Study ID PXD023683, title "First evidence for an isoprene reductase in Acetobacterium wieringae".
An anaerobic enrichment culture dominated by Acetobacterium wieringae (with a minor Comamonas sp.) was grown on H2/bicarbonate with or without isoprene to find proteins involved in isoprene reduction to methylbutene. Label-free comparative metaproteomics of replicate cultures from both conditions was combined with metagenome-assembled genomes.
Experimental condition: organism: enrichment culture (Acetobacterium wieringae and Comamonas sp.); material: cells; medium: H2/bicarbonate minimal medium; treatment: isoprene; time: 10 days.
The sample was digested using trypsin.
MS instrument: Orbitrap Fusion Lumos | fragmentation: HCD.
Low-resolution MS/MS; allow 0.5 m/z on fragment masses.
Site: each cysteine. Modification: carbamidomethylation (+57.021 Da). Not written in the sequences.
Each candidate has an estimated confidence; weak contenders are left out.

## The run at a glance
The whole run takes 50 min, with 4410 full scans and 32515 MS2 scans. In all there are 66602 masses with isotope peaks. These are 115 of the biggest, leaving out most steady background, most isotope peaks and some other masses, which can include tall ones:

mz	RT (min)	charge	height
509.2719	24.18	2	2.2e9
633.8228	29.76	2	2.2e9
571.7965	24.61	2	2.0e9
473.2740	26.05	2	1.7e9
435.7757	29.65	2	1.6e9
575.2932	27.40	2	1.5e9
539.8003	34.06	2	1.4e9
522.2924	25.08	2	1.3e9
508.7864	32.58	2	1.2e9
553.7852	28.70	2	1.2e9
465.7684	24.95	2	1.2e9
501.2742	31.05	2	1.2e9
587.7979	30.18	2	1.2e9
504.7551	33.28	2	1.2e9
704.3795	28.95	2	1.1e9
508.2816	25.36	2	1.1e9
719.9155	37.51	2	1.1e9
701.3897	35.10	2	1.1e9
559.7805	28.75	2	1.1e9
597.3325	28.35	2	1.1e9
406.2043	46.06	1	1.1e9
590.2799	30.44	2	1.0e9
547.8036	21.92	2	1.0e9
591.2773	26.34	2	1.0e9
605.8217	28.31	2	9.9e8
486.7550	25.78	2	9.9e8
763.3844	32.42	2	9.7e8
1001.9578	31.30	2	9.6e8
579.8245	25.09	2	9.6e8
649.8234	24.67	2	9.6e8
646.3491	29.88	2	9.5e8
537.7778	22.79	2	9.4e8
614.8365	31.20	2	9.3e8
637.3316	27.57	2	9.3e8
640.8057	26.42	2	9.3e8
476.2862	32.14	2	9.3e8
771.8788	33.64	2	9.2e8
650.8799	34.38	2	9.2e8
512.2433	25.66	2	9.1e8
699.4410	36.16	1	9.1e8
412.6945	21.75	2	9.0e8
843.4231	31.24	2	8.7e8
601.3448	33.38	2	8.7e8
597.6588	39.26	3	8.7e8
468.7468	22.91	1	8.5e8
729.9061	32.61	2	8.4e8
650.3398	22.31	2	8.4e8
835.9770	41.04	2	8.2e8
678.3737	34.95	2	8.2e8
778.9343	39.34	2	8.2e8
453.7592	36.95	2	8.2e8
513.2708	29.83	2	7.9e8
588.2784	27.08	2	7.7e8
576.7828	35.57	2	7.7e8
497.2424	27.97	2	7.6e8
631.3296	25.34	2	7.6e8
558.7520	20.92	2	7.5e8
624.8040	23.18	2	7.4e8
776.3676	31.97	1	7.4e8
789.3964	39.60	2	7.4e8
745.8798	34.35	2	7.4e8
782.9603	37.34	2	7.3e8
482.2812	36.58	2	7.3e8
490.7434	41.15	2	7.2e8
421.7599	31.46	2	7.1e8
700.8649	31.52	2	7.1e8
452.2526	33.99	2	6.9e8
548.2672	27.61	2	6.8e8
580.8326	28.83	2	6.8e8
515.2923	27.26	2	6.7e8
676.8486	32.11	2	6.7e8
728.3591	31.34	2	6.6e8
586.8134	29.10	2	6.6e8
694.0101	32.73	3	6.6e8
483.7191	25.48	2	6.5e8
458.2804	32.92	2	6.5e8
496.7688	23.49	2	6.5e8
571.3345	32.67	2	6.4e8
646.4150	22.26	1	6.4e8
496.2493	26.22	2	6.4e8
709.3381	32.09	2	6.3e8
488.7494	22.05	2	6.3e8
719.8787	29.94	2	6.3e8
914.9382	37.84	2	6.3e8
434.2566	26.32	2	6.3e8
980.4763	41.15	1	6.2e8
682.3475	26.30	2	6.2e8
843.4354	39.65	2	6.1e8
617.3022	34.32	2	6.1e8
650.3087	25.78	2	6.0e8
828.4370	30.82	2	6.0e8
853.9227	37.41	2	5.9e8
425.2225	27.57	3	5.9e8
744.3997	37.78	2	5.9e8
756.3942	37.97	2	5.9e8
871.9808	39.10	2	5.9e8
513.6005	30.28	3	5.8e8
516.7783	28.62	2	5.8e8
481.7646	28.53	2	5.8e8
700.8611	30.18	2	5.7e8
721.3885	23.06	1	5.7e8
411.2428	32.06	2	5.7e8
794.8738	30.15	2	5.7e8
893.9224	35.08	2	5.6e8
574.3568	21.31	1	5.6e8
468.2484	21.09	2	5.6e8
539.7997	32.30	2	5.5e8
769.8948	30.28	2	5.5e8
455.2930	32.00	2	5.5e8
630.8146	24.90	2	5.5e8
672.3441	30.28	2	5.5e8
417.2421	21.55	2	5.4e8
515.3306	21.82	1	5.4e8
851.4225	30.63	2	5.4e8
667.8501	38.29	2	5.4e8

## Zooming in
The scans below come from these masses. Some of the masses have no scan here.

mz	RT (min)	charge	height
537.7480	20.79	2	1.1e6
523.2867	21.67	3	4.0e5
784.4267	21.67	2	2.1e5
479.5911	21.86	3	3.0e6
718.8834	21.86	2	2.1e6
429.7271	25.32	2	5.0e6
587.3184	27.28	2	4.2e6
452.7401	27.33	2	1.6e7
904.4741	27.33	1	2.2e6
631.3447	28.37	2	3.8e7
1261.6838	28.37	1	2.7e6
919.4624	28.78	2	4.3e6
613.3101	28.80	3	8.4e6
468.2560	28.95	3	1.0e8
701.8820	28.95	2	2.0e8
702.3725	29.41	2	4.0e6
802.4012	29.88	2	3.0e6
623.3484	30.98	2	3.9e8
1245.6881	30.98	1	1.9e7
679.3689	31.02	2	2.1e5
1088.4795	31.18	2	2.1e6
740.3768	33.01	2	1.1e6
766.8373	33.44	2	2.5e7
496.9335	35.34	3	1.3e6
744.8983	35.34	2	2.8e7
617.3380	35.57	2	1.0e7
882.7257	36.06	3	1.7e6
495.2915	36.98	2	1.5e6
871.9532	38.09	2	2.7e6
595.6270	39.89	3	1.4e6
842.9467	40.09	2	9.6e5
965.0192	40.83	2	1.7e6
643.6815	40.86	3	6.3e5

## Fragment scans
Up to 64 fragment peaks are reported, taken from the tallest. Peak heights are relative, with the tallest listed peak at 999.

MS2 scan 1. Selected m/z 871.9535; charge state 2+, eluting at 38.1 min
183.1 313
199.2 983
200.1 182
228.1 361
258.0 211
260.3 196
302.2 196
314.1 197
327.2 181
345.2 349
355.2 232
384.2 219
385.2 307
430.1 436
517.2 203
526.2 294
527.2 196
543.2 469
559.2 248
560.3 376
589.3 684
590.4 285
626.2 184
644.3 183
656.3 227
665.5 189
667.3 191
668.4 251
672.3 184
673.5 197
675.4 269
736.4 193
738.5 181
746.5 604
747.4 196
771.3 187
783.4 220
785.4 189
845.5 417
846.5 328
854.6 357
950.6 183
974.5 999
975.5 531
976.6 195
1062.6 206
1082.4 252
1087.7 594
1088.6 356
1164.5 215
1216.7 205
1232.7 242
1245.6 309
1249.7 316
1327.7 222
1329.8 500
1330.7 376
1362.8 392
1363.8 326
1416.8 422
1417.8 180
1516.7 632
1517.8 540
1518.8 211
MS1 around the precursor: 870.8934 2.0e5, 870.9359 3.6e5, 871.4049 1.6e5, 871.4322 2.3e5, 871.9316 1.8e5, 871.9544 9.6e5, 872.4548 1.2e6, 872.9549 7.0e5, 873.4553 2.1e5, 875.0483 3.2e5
Candidates:
#1 IIN[+0.9840]GEQIEVADNWLK, 65%
#2 IINGEQ[+0.9840]IEVADNWLK, 35%
Positional isomers that this scan does not fully resolve.
Fragment matches (best match):
ion	m/z
y2	260.3
y4	560.3
y5	675.4
y6	746.5
y7	845.5
y8	974.5
y9	1087.7
y13	1516.7
b6	656.3
y11-NH3	1327.7
a2	199.2
a3	314.1
y6 isotope	747.4
y8 isotope	975.5
y9 isotope	1088.6
y13 isotope	1517.8

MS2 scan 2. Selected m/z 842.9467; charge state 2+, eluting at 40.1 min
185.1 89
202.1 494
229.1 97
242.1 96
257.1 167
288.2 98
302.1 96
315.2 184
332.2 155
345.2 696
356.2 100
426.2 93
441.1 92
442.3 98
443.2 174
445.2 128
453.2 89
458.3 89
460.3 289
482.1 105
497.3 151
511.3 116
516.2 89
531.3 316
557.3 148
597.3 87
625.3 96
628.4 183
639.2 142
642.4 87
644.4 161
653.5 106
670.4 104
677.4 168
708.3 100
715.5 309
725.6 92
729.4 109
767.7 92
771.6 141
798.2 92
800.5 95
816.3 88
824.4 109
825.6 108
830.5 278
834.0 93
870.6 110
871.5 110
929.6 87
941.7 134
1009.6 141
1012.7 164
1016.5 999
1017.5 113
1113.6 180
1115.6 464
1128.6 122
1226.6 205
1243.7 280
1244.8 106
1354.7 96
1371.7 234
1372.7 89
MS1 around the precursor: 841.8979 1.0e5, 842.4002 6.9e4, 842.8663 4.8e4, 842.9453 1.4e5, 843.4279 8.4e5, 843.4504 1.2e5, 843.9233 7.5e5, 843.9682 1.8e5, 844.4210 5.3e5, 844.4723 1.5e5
Candidates: no reliable match

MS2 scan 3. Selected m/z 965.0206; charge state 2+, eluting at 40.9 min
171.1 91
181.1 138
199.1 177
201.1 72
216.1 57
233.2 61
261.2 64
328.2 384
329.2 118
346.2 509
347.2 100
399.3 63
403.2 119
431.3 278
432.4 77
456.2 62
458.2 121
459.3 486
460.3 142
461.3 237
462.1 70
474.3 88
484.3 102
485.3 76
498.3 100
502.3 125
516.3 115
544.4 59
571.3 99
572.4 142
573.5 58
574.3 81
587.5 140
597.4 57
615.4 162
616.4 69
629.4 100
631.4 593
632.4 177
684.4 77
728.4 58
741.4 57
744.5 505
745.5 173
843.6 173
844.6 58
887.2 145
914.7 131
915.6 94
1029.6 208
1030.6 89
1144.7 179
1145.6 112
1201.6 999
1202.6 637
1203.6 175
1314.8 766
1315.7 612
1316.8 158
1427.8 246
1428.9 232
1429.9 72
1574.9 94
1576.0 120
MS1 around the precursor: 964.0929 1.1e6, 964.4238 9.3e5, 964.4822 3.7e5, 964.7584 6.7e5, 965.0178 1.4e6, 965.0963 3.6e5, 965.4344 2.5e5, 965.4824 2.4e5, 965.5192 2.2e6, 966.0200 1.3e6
Candidates:
#1 GVPTFIIGDDAVIGLDQAK, 99%
Fragment matches:
ion	m/z
y3	346.2
y4	461.3
y5	574.3
y6	631.4
y7	744.5
y8	843.6
y9	914.7
y10	1029.6
y11	1144.7
y12	1201.6
y13	1314.8
y14	1427.8
y15	1574.9
y17^2+	887.2
b5	502.3
b6	615.4
b7	728.4
y2-NH3	201.1
y3-H2O	328.2
b5-H2O	484.3
b6-H2O	597.4
a5	474.3
a6	587.5
y4 isotope	462.1
b6 isotope	616.4
y6 isotope	632.4
y7 isotope	745.5
y8 isotope	844.6
y9 isotope	915.6
y10 isotope	1030.6
y11 isotope	1145.6
y12 isotope	1202.6
y13 isotope	1315.7
y14 isotope	1428.9

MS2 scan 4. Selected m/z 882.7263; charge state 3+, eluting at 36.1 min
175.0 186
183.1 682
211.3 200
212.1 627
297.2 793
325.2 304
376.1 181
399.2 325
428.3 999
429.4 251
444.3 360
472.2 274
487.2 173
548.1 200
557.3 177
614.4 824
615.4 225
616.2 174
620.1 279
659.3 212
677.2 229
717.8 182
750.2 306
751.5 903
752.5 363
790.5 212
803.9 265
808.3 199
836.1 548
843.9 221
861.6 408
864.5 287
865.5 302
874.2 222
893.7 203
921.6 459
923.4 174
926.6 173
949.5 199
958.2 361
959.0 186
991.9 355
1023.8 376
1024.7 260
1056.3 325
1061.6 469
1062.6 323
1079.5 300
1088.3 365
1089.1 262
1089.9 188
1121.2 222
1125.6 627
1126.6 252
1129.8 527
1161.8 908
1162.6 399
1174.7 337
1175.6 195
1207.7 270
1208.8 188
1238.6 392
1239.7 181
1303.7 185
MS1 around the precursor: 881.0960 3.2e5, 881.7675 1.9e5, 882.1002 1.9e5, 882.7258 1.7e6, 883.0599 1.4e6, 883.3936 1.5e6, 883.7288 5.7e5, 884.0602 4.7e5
Candidates:
#1 GGPIFEMEDGDMEIGM[+15.9949]GIHGEPGVR, 99%
Fragment matches:
ion	m/z
y4	428.3
y5	557.3
y6	614.4
y7	751.5
y8	864.5
y9	921.6
y11	1125.6
y12	1238.6
y12^2+	620.1
y14^2+	750.2
y16^2+	836.1
y17^2+	893.7
y18^2+	958.2
y19^2+	1023.8
y20^2+	1088.3
y21^2+	1161.8
b3	212.1
b4	325.2
b5	472.2
y4 isotope	429.4
y6 isotope	615.4
y7 isotope	752.5
y11 isotope	1126.6
y12 isotope	1239.7

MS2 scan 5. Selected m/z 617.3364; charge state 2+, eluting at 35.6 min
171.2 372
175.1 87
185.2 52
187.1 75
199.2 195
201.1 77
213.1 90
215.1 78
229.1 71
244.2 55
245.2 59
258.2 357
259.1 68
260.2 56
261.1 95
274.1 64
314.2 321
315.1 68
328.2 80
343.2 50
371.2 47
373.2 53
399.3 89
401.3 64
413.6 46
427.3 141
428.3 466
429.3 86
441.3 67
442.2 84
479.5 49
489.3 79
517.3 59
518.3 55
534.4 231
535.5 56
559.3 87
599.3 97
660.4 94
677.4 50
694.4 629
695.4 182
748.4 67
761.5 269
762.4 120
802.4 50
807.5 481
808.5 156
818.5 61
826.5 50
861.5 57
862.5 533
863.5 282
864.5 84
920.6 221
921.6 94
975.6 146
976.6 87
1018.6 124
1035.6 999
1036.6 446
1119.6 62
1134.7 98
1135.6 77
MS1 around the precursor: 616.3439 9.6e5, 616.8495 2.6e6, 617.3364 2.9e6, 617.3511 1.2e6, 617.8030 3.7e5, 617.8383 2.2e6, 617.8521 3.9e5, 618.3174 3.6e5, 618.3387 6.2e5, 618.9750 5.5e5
Candidates:
#1 VVDLICPYVR, 98%
Fragment matches:
ion	m/z
y1	175.1
y2	274.1
y4	534.4
y5	694.4
y6	807.5
y7	920.6
y8	1035.6
y9	1134.7
b2	199.2
b3	314.2
b4	427.3
y4-NH3	517.3
y5-NH3	677.4
y8-NH3	1018.6
a2	171.2
a4	399.3
y4 isotope	535.5
y5 isotope	695.4
y6 isotope	808.5
y7 isotope	921.6
y8 isotope	1036.6
y9 isotope	1135.6

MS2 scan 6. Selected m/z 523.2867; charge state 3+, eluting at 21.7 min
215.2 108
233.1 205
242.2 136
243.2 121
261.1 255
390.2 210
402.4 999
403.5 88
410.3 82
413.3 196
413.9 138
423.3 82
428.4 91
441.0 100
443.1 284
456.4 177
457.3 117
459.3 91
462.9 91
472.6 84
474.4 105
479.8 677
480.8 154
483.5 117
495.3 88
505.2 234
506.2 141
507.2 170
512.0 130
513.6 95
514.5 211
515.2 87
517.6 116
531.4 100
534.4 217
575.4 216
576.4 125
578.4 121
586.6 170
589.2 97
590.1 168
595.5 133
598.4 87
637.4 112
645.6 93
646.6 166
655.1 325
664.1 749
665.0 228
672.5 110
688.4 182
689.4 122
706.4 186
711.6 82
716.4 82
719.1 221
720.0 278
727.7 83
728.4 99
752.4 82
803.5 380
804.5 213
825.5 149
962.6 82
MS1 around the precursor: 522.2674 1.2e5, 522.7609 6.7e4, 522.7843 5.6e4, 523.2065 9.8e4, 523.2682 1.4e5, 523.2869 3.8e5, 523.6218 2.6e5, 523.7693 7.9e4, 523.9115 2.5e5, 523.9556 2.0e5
Candidates:
#1 IQHQVHHISNNLK, 99%
Fragment matches:
ion	m/z
y5	575.4
y6	688.4
y7	825.5
y7^2+	413.3
y8	962.6
y9^2+	531.4
y10^2+	595.5
y11^2+	664.1
b2	242.2
b4	507.2
b7^2+	441.0
b11^2+	655.1
b12^2+	711.6
y12-H2O^3+	479.8
precursor-H2O^3+	517.6

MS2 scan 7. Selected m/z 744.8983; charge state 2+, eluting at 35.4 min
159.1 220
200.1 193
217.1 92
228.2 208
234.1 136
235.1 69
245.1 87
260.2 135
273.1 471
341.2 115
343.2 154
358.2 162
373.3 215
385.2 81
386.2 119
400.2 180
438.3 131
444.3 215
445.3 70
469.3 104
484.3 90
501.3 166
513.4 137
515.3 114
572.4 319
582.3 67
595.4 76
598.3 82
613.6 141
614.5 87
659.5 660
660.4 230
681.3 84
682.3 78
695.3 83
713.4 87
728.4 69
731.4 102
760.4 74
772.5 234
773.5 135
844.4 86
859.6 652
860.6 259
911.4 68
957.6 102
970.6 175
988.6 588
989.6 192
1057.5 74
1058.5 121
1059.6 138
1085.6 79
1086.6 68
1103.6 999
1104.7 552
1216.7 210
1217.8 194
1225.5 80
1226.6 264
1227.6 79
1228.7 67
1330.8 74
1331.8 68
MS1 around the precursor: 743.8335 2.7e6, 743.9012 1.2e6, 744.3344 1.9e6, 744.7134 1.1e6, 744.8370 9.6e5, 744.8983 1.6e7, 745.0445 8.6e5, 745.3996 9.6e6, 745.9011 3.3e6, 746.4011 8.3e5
Candidates:
#1 SANLDESLSGAALLK, 99%
Fragment matches:
ion	m/z
y2	260.2
y3	373.3
y4	444.3
y5	515.3
y6	572.4
y7	659.5
y8	772.5
y9	859.6
y10	988.6
y11	1103.6
y12	1216.7
y13	1330.8
b2	159.1
b3	273.1
b4	386.2
b5	501.3
y10-H2O	970.6
y11-H2O	1085.6
b5-NH3	484.3
a3	245.1
a4	358.2
y4 isotope	445.3
y7 isotope	660.4
y8 isotope	773.5
y9 isotope	860.6
y10 isotope	989.6
y11 isotope	1104.7
y12 isotope	1217.8
y13 isotope	1331.8

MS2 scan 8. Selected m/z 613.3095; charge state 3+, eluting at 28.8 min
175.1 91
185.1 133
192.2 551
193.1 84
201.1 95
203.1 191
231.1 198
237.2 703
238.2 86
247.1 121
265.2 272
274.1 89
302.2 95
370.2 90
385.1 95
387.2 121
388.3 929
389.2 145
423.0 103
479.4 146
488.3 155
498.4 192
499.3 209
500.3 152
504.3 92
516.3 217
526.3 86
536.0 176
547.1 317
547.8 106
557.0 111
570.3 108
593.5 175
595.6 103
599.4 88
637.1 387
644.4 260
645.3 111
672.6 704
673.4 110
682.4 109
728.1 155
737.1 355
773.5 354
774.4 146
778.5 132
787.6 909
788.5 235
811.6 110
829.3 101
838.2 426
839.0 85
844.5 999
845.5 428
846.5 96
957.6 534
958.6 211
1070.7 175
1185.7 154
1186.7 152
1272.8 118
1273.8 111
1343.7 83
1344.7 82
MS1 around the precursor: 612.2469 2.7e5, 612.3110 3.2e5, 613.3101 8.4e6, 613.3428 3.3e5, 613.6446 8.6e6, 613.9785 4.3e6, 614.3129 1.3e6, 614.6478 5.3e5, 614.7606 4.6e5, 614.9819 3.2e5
Candidates:
#1 YTTEASDLLAEKQPGSK, 99%
Fragment matches:
ion	m/z
y4	388.3
y5	516.3
y6	644.4
y7	773.5
y7^2+	387.2
y8	844.5
y8^2+	423.0
y9	957.6
y9^2+	479.4
y10	1070.7
y10^2+	536.0
y11	1185.7
y11^2+	593.5
y12	1272.8
y12^2+	637.1
y13	1343.7
y13^2+	672.6
y14^2+	737.1
y15^2+	787.6
y16^2+	838.2
b2	265.2
y4-H2O	370.2
y5-NH3	499.3
y15-H2O^2+	778.5
b2-H2O	247.1
a2	237.2
y4 isotope	389.2
y6 isotope	645.3
y8 isotope	845.5
y9 isotope	958.6
y12 isotope	1273.8
y13 isotope	1344.7

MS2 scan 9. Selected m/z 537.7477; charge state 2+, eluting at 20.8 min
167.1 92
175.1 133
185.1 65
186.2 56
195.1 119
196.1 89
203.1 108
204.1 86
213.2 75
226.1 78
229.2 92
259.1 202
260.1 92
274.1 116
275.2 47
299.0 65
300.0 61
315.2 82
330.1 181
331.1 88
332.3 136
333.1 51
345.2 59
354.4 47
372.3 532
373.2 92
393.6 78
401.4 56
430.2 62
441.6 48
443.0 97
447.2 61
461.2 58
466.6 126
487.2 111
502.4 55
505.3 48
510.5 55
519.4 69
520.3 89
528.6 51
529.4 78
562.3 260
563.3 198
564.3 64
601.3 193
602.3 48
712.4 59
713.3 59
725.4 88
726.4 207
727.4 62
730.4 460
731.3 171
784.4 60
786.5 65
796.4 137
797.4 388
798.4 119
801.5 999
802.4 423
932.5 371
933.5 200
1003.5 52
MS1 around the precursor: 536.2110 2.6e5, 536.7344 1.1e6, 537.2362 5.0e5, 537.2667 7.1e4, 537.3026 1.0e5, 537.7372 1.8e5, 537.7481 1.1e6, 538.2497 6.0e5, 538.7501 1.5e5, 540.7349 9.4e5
Candidates:
#1 AAMAENDPQK, 99%
Fragment matches:
ion	m/z
y2	275.2
y3	372.3
y4	487.2
y5	601.3
y6	730.4
y7	801.5
y7^2+	401.4
y8	932.5
y9	1003.5
y9^2+	502.4
b3	274.1
b4	345.2
y6-H2O	712.4
y7-NH3	784.4
y3 isotope	373.2
y5 isotope	602.3
y6 isotope	731.3
y7 isotope	802.4
y8 isotope	933.5

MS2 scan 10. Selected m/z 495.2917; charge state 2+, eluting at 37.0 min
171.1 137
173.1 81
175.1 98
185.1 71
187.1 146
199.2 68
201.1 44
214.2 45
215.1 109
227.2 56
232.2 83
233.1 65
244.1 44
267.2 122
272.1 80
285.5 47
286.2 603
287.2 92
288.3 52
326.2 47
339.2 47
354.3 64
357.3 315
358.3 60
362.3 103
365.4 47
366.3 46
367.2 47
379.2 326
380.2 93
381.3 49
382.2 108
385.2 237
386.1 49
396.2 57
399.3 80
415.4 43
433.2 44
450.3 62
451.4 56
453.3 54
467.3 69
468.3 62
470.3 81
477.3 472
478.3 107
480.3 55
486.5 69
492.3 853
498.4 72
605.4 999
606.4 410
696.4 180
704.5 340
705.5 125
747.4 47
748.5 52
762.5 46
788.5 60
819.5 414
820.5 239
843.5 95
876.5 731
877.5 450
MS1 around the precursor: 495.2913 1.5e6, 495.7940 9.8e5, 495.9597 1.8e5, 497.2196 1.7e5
Candidates:
#1 LGDVILFGR, 99%
Fragment matches:
ion	m/z
y1	175.1
y2	232.2
y3	379.2
y4	492.3
y5	605.4
y6	704.5
y7	819.5
y8	876.5
b2	171.1
b3	286.2
b4	385.2
b5	498.4
y2-H2O	214.2
y2-NH3	215.1
y3-NH3	362.3
b4-H2O	367.2
b5-H2O	480.3
a5	470.3
y3 isotope	380.2
b4 isotope	386.1
y5 isotope	606.4
y6 isotope	705.5
y7 isotope	820.5
y8 isotope	877.5

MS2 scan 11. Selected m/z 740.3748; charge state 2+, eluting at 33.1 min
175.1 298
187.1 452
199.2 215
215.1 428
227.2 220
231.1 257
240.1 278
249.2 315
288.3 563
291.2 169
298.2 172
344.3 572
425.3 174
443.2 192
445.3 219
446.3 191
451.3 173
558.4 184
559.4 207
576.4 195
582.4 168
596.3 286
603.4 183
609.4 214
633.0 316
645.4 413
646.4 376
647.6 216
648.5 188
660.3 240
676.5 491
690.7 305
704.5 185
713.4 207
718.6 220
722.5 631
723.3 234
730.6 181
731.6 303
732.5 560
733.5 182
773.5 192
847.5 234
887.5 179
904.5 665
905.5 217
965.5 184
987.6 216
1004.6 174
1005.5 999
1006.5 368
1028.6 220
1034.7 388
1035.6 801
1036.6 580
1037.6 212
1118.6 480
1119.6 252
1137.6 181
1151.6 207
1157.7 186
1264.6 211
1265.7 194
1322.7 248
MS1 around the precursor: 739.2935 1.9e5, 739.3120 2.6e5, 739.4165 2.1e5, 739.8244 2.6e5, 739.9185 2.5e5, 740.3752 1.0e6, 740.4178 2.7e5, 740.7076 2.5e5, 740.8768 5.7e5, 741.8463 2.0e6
Candidates:
#1 FTIITGN[+0.9840]SAGNDIR, 85%
#2 FTIITGNSAGN[+0.9840]DIR, 10%
Positional isomers that this scan does not fully resolve.
Fragment matches (best match):
ion	m/z
y1	175.1
y2	288.3
y6	645.4
y7	732.5
y8	847.5
y9	904.5
y10	1005.5
y11	1118.6
b2	249.2
b5	576.4
y9-NH3	887.5
b2-H2O	231.1
b3-H2O	344.3
b5-H2O	558.4
precursor-H2O^2+	731.6
y7 isotope	733.5
y9 isotope	905.5
y10 isotope	1006.5
y11 isotope	1119.6

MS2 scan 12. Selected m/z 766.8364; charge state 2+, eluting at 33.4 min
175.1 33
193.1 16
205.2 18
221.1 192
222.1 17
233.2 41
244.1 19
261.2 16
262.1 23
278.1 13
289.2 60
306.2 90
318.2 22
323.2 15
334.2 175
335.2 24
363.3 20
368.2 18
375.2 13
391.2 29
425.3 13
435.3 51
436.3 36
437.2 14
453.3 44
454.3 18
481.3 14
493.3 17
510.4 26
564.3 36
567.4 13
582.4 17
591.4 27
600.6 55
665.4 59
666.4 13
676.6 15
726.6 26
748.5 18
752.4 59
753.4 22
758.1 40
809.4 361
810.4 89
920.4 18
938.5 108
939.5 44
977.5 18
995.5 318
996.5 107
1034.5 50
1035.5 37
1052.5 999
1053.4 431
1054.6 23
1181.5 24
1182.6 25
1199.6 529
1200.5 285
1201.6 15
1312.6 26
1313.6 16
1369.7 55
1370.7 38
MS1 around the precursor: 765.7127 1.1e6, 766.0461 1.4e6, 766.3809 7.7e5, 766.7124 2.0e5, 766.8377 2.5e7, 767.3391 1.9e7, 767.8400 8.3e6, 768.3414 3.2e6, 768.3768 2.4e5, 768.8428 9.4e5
Candidates:
#1 YGLFGGEGSTEEMR, 99%
Fragment matches:
ion	m/z
y1	175.1
y2	306.2
y3	435.3
y4	564.3
y5	665.4
y6	752.4
y7	809.4
y8	938.5
y9	995.5
y10	1052.5
y11	1199.6
y11^2+	600.6
y12	1312.6
y13	1369.7
b2	221.1
b3	334.2
b4	481.3
y2-NH3	289.2
y8-H2O	920.4
y10-H2O	1034.5
y11-H2O	1181.5
y11-NH3	1182.6
y11-H2O^2+	591.4
a4	453.3
a5	510.4
precursor-H2O^2+	758.1
y5 isotope	666.4
y6 isotope	753.4
y7 isotope	810.4
y8 isotope	939.5
y9 isotope	996.5
y10 isotope	1053.4
y11 isotope	1200.5
y12 isotope	1313.6
y13 isotope	1370.7

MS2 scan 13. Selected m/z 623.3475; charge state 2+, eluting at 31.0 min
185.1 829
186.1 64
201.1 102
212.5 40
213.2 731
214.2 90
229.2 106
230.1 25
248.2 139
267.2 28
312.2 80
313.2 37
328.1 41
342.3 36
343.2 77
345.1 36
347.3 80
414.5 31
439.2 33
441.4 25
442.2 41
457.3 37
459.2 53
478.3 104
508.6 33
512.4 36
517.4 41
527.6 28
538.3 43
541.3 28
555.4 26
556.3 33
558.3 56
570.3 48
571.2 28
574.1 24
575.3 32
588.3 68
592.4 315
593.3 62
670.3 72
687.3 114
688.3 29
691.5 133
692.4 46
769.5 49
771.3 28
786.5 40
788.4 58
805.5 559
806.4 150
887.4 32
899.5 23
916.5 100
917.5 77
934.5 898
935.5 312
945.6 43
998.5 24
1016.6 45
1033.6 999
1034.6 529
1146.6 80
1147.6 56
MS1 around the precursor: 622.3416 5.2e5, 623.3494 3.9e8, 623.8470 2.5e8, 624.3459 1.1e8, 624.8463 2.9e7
Candidates:
#1 VLVENVNMVTK, 99%
Fragment matches:
ion	m/z
y2	248.2
y3	347.3
y4	478.3
y5	592.4
y6	691.5
y7	805.5
y8	934.5
y9	1033.6
y9^2+	517.4
y10	1146.6
b2	213.2
b3	312.2
b4	441.4
b5	555.4
b8	899.5
b9	998.5
y5-NH3	575.3
y7-NH3	788.4
y8-H2O	916.5
y9-NH3	1016.6
b5-NH3	538.3
a2	185.1
y5 isotope	593.3
y6 isotope	692.4
y7 isotope	806.4
y8 isotope	935.5
y9 isotope	1034.6
y10 isotope	1147.6

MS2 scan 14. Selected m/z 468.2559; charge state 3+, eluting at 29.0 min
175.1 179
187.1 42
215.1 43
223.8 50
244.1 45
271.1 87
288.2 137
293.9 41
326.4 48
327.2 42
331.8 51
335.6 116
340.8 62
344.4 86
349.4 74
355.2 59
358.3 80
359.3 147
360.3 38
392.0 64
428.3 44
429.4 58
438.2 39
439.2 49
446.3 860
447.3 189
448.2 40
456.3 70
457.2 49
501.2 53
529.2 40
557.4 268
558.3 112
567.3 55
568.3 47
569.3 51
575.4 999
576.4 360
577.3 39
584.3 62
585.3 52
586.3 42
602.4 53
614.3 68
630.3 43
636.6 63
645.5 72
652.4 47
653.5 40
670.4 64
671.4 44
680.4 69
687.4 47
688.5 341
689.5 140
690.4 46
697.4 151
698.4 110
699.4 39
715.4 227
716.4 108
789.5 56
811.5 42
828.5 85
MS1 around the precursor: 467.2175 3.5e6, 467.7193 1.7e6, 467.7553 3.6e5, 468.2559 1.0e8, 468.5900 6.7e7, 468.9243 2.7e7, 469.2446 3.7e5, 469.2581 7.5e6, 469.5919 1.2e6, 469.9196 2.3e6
Candidates:
#1 IKENETLESALR, 99%
Fragment matches:
ion	m/z
y1	175.1
y2	288.2
y3	359.3
y4	446.3
y5	575.4
y6	688.5
y7	789.5
y11^2+	645.5
b5	614.3
b6	715.4
b6^2+	358.3
b7	828.5
y2-NH3	271.1
y4-H2O	428.3
y5-H2O	557.4
b6-H2O	697.4
y3 isotope	360.3
y4 isotope	447.3
y5 isotope	576.4
y6 isotope	689.5
b6 isotope	716.4

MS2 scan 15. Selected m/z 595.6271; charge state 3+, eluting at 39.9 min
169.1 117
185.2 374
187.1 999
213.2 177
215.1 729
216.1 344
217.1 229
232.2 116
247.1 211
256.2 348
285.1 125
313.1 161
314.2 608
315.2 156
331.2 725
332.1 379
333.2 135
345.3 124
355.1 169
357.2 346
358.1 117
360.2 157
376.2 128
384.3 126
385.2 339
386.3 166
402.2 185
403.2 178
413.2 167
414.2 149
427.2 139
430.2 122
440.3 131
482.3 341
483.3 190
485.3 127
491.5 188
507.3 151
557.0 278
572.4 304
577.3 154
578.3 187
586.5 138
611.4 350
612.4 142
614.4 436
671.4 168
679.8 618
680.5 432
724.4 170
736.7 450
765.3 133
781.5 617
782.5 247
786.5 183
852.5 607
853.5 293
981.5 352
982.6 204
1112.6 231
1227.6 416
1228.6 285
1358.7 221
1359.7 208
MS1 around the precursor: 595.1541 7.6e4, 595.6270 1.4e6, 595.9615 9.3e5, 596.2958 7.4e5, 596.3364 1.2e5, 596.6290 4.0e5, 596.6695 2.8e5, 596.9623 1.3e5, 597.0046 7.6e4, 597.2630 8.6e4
Candidates:
#1 DVVIMDMEAGIEHLGR, 99%
Fragment matches:
ion	m/z
y2	232.2
y3	345.3
y4	482.3
y5	611.4
y6	724.4
y7	781.5
y8	852.5
y8^3+	285.1
y9	981.5
y9^2+	491.5
y10	1112.6
y10^2+	557.0
y11	1227.6
y11^2+	614.4
y12	1358.7
y12^2+	679.8
y13^2+	736.7
b2	215.1
b3	314.2
a2	187.1
b4 or y8^2+	427.2
y5 isotope	612.4
y7 isotope	782.5
y8 isotope	853.5
y9 isotope	982.6
y11 isotope	1228.6
y12 isotope	1359.7

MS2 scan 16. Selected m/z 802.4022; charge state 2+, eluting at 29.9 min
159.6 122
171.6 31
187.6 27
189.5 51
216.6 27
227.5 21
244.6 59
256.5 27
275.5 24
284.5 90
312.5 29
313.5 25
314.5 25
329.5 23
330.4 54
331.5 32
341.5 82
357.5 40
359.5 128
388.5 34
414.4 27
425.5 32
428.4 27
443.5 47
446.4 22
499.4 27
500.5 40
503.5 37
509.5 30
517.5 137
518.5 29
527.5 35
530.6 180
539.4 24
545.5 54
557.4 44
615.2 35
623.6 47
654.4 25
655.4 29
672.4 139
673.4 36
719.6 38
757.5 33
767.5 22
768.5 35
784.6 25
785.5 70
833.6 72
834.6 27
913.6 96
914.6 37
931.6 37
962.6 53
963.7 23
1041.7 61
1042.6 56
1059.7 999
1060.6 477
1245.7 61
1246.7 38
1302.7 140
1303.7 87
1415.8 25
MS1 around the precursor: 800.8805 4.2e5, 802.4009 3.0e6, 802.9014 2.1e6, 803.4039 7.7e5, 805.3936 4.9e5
Candidates:
#1 STLGWPENSEDLKK, 99%
Fragment matches:
ion	m/z
y2	275.5
y3	388.5
y4	503.5
y6	719.6
y7	833.6
y8	962.6
y9	1059.7
y9^2+	530.6
y10	1245.7
y10^2+	623.6
y11	1302.7
y12	1415.8
b4	359.5
b5	545.5
y9-H2O	1041.7
b3-H2O	284.5
b4-H2O	341.5
b5-H2O	527.5
a5	517.5
y7 isotope	834.6
y8 isotope	963.7
y9 isotope	1060.6
y10 isotope	1246.7
y11 isotope	1303.7

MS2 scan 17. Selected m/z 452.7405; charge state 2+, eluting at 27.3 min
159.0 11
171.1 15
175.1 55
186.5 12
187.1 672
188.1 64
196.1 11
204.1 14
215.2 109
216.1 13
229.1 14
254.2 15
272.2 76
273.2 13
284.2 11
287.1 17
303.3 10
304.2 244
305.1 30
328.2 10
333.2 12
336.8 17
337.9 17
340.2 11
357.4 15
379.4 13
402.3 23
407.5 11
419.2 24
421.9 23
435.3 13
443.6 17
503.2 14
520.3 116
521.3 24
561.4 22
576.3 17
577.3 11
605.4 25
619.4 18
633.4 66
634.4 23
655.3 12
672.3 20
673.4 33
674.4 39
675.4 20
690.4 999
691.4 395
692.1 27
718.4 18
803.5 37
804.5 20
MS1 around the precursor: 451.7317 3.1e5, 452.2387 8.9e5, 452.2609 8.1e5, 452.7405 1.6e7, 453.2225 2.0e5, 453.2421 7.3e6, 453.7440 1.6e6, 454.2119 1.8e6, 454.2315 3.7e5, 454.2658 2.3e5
Candidates:
#1 TLGLTDER, 99%
Fragment matches:
ion	m/z
y1	175.1
y2	304.2
y3	419.2
y4	520.3
y5	633.4
y6	690.4
y7	803.5
b2	215.2
b3	272.2
y6-H2O	672.3
y6-NH3	673.4
a2	187.1
y4 isotope	521.3
y5 isotope	634.4
y6 isotope	691.4
y7 isotope	804.5

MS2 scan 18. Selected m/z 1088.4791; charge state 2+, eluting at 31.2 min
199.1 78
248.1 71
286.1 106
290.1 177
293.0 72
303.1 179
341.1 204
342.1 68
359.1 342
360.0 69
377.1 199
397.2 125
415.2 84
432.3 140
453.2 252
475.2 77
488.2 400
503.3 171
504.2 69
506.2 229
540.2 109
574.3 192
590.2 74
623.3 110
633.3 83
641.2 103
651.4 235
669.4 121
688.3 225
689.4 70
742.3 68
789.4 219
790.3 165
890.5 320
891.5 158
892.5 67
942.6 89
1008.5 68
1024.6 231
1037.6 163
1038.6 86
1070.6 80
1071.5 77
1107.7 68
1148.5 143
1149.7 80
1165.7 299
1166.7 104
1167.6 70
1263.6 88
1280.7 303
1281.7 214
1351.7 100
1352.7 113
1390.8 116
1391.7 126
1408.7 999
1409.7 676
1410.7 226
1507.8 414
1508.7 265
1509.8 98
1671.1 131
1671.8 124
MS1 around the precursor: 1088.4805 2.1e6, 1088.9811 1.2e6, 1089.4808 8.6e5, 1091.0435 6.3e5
Candidates:
#1 ESCEYVGADQFTTNAAEGVK, 99%
Fragment matches:
ion	m/z
y3	303.1
y4	432.3
y5	503.3
y6	574.3
y7	688.3
y8	789.4
y9	890.5
y10	1037.6
y11	1165.7
y12	1280.7
y13	1351.7
y14	1408.7
y15	1507.8
y16	1671.1
b3	377.1
b4	506.2
b5	669.4
y3-NH3	286.1
y4-NH3	415.2
y11-NH3	1148.5
y12-NH3	1263.6
y14-H2O	1390.8
y14-NH3	1391.7
b2-H2O	199.1
b3-H2O	359.1
b4-H2O	488.2
b5-H2O	651.4
a5 or y12^2+	641.2
b3-H2O isotope	360.0
y5 isotope	504.2
y7 isotope	689.4
y9 isotope	891.5
y10 isotope	1038.6
y11-NH3 isotope	1149.7
y11 isotope	1166.7
y12 isotope	1281.7
y14 isotope	1409.7
y15 isotope	1508.7

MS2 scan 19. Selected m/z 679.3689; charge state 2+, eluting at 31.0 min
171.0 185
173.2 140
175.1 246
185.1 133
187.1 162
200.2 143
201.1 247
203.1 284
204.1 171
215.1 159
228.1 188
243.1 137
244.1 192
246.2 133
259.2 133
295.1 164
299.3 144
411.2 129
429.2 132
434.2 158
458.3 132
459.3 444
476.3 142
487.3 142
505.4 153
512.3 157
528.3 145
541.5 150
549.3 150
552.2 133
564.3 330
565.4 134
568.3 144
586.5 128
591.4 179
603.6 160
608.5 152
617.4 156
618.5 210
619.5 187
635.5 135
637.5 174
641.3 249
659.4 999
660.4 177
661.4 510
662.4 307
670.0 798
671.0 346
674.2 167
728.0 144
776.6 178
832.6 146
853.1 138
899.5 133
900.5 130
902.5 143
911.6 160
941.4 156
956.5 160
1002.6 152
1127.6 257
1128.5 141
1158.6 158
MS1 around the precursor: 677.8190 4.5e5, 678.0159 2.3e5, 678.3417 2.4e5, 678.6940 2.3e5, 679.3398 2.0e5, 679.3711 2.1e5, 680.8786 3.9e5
Candidates: not identified

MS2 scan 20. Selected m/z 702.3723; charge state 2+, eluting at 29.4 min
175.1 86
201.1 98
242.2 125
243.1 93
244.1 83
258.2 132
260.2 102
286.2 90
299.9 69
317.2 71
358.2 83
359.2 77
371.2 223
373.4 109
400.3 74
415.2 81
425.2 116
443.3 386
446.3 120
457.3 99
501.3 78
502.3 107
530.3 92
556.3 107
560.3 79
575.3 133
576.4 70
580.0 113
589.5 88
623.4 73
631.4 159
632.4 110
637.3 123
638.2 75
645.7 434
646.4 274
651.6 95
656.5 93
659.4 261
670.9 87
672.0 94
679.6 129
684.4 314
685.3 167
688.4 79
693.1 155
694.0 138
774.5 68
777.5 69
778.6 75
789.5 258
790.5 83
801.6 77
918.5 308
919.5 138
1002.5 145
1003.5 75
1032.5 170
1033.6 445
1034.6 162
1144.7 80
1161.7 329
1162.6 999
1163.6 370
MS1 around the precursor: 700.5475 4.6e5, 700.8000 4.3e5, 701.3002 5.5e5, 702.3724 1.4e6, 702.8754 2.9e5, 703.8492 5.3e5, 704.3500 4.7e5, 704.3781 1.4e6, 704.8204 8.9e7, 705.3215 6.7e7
Relative to scan 14, the neutral mass is about 0.98 Da heavier. The peaks in common include scan 14's y1, y3, y4, y5, y7 and y11^2+.
Candidates:
#1 IKEN[+0.9840]ETLESALR, 95%
Fragment matches:
ion	m/z
y1	175.1
y3	359.2
y4	446.3
y5	575.3
y7	789.5
y8	918.5
y9	1033.6
y10	1162.6
y11^2+	645.7
b2	242.2
b3	371.2
b7^2+	415.2
y10-H2O	1144.7
a7	801.6
y7 isotope	790.5
y8 isotope	919.5
y9 isotope	1034.6
y10 isotope	1163.6

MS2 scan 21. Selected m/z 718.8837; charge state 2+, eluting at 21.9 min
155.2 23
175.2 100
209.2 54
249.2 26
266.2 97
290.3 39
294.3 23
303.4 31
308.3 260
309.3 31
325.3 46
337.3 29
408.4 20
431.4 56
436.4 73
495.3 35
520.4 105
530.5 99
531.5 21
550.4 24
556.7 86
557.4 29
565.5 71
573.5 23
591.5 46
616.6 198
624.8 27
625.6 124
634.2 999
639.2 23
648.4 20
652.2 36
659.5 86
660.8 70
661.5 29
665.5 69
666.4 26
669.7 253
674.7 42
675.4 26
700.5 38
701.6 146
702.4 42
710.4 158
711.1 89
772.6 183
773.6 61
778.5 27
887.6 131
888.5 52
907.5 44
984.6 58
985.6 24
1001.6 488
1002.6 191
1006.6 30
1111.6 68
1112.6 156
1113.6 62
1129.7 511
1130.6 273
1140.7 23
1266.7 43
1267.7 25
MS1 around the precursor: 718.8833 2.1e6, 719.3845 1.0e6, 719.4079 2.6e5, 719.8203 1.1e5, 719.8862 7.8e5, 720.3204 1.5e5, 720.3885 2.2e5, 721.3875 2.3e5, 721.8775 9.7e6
Candidates:
#1 VAHQNDLEVQKR, 99%
Fragment matches:
ion	m/z
y1	175.2
y2	303.4
y3	431.4
y4	530.5
y5	659.5
y6	772.6
y7	887.6
y8	1001.6
y9	1129.7
y9^2+	565.5
y10	1266.7
y10^2+	634.2
y11^2+	669.7
b3	308.3
b4	436.4
b5	550.4
b6	665.5
b7	778.5
b8	907.5
b9	1006.6
y8-NH3	984.6
y9-H2O	1111.6
y9-NH3	1112.6
b3-H2O	290.3
b6-NH3	648.4
a4	408.4
y4 isotope	531.5
b6 isotope	666.4
y6 isotope	773.6
y7 isotope	888.5
y8-NH3 isotope	985.6
y8 isotope	1002.6
y9-NH3 isotope	1113.6
y9 isotope	1130.6
y10 isotope	1267.7

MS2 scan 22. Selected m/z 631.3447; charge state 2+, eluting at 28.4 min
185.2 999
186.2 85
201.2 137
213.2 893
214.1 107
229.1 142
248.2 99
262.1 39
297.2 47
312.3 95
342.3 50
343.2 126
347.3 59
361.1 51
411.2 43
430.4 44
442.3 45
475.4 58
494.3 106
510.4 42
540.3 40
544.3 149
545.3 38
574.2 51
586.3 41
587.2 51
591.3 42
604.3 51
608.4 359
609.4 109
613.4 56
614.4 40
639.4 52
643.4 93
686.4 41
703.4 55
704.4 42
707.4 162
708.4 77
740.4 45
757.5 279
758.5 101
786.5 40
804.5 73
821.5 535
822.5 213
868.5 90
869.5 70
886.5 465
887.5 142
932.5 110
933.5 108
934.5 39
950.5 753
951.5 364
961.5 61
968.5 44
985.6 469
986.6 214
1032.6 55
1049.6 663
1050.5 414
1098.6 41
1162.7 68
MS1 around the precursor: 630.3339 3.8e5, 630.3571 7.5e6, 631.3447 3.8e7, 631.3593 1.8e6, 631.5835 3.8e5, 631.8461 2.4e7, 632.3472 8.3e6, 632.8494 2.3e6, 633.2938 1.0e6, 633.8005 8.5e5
Compared with scan 13, the neutral mass is about 15.99 Da heavier. The peaks in common include scan 13's b2, b3, y2 and y3. Moved by the same mass: that scan's y4 to 494.3, y5 to 608.4, y6 to 707.4, y7 to 821.5, y8 to 950.5.
Candidates:
#1 VLVENVNM[+15.9949]VTK, 99%
Fragment matches:
ion	m/z
y2	248.2
y3	347.3
y4	494.3
y5	608.4
y6	707.4
y7	821.5
y7^2+	411.2
y8	950.5
y9	1049.6
y10	1162.7
b2	213.2
b3	312.3
y5-NH3	591.3
y7-NH3	804.5
y8-H2O	932.5
y9-NH3	1032.6
b10-NH3	1098.6
a2	185.2
a7	740.4
y5 isotope	609.4
y6 isotope	708.4
y7 isotope	822.5
y8 isotope	951.5
y9 isotope	1050.5

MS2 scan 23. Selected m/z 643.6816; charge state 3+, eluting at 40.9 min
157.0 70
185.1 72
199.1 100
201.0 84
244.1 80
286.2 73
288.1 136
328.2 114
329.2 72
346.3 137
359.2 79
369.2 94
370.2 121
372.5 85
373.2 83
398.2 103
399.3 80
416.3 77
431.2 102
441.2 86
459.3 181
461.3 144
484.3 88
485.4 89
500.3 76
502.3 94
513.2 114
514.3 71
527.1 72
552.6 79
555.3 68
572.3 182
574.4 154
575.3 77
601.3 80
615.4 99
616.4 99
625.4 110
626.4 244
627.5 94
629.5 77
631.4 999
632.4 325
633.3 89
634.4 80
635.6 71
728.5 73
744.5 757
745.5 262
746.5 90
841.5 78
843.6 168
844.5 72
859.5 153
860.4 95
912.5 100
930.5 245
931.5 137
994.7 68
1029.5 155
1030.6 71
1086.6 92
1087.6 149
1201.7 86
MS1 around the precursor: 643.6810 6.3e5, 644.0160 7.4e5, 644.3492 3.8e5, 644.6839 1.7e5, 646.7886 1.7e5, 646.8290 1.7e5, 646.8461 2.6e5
Same neutral mass as scan 3, in a different charge state and at about the same time. Shared peaks include that scan's y3, y4, y5, y6, y7, y8, y10 and y12.
Candidates:
#1 GVPTFIIGDDAVIGLDQAK, 99%
Fragment matches:
ion	m/z
y3	346.3
y4	461.3
y5	574.4
y6	631.4
y7	744.5
y8	843.6
y10	1029.5
y12	1201.7
y12^2+	601.3
b2	157.0
b5	502.3
b6	615.4
b7	728.5
b11	1086.6
y3-H2O	328.2
b5-H2O	484.3
y5 isotope	575.3
y6 isotope	632.4
y7 isotope	745.5
y8 isotope	844.5
y10 isotope	1030.6

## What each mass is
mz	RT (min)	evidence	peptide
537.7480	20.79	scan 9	AAMAENDPQK
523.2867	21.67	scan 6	IQHQVHHISNNLK
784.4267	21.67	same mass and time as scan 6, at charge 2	IQHQVHHISNNLK
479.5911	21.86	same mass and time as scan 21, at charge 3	VAHQNDLEVQKR
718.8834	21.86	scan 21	VAHQNDLEVQKR
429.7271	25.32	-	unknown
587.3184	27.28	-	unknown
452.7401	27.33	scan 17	TLGLTDER
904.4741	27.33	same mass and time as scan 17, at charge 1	TLGLTDER
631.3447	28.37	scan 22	VLVENVNM[+15.9949]VTK
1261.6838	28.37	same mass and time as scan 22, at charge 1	VLVENVNM[+15.9949]VTK
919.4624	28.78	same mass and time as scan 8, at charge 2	YTTEASDLLAEKQPGSK
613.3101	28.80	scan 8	YTTEASDLLAEKQPGSK
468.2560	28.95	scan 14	IKENETLESALR
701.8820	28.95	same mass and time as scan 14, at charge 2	IKENETLESALR
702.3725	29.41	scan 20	IKEN[+0.9840]ETLESALR
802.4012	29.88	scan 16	STLGWPENSEDLKK
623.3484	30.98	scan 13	VLVENVNMVTK
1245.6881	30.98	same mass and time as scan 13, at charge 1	VLVENVNMVTK
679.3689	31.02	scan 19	unknown
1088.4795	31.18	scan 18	ESCEYVGADQFTTNAAEGVK
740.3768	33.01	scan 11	FTIITGN[+0.9840]SAGNDIR (site uncertain)
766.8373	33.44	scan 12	YGLFGGEGSTEEMR
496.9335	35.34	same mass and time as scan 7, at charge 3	SANLDESLSGAALLK
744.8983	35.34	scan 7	SANLDESLSGAALLK
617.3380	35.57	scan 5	VVDLICPYVR
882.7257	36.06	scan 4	GGPIFEMEDGDMEIGM[+15.9949]GIHGEPGVR
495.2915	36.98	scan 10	LGDVILFGR
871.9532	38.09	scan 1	IIN[+0.9840]GEQIEVADNWLK (site uncertain)
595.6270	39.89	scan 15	DVVIMDMEAGIEHLGR
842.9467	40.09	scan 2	unknown
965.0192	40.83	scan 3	GVPTFIIGDDAVIGLDQAK
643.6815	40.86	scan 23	GVPTFIIGDDAVIGLDQAK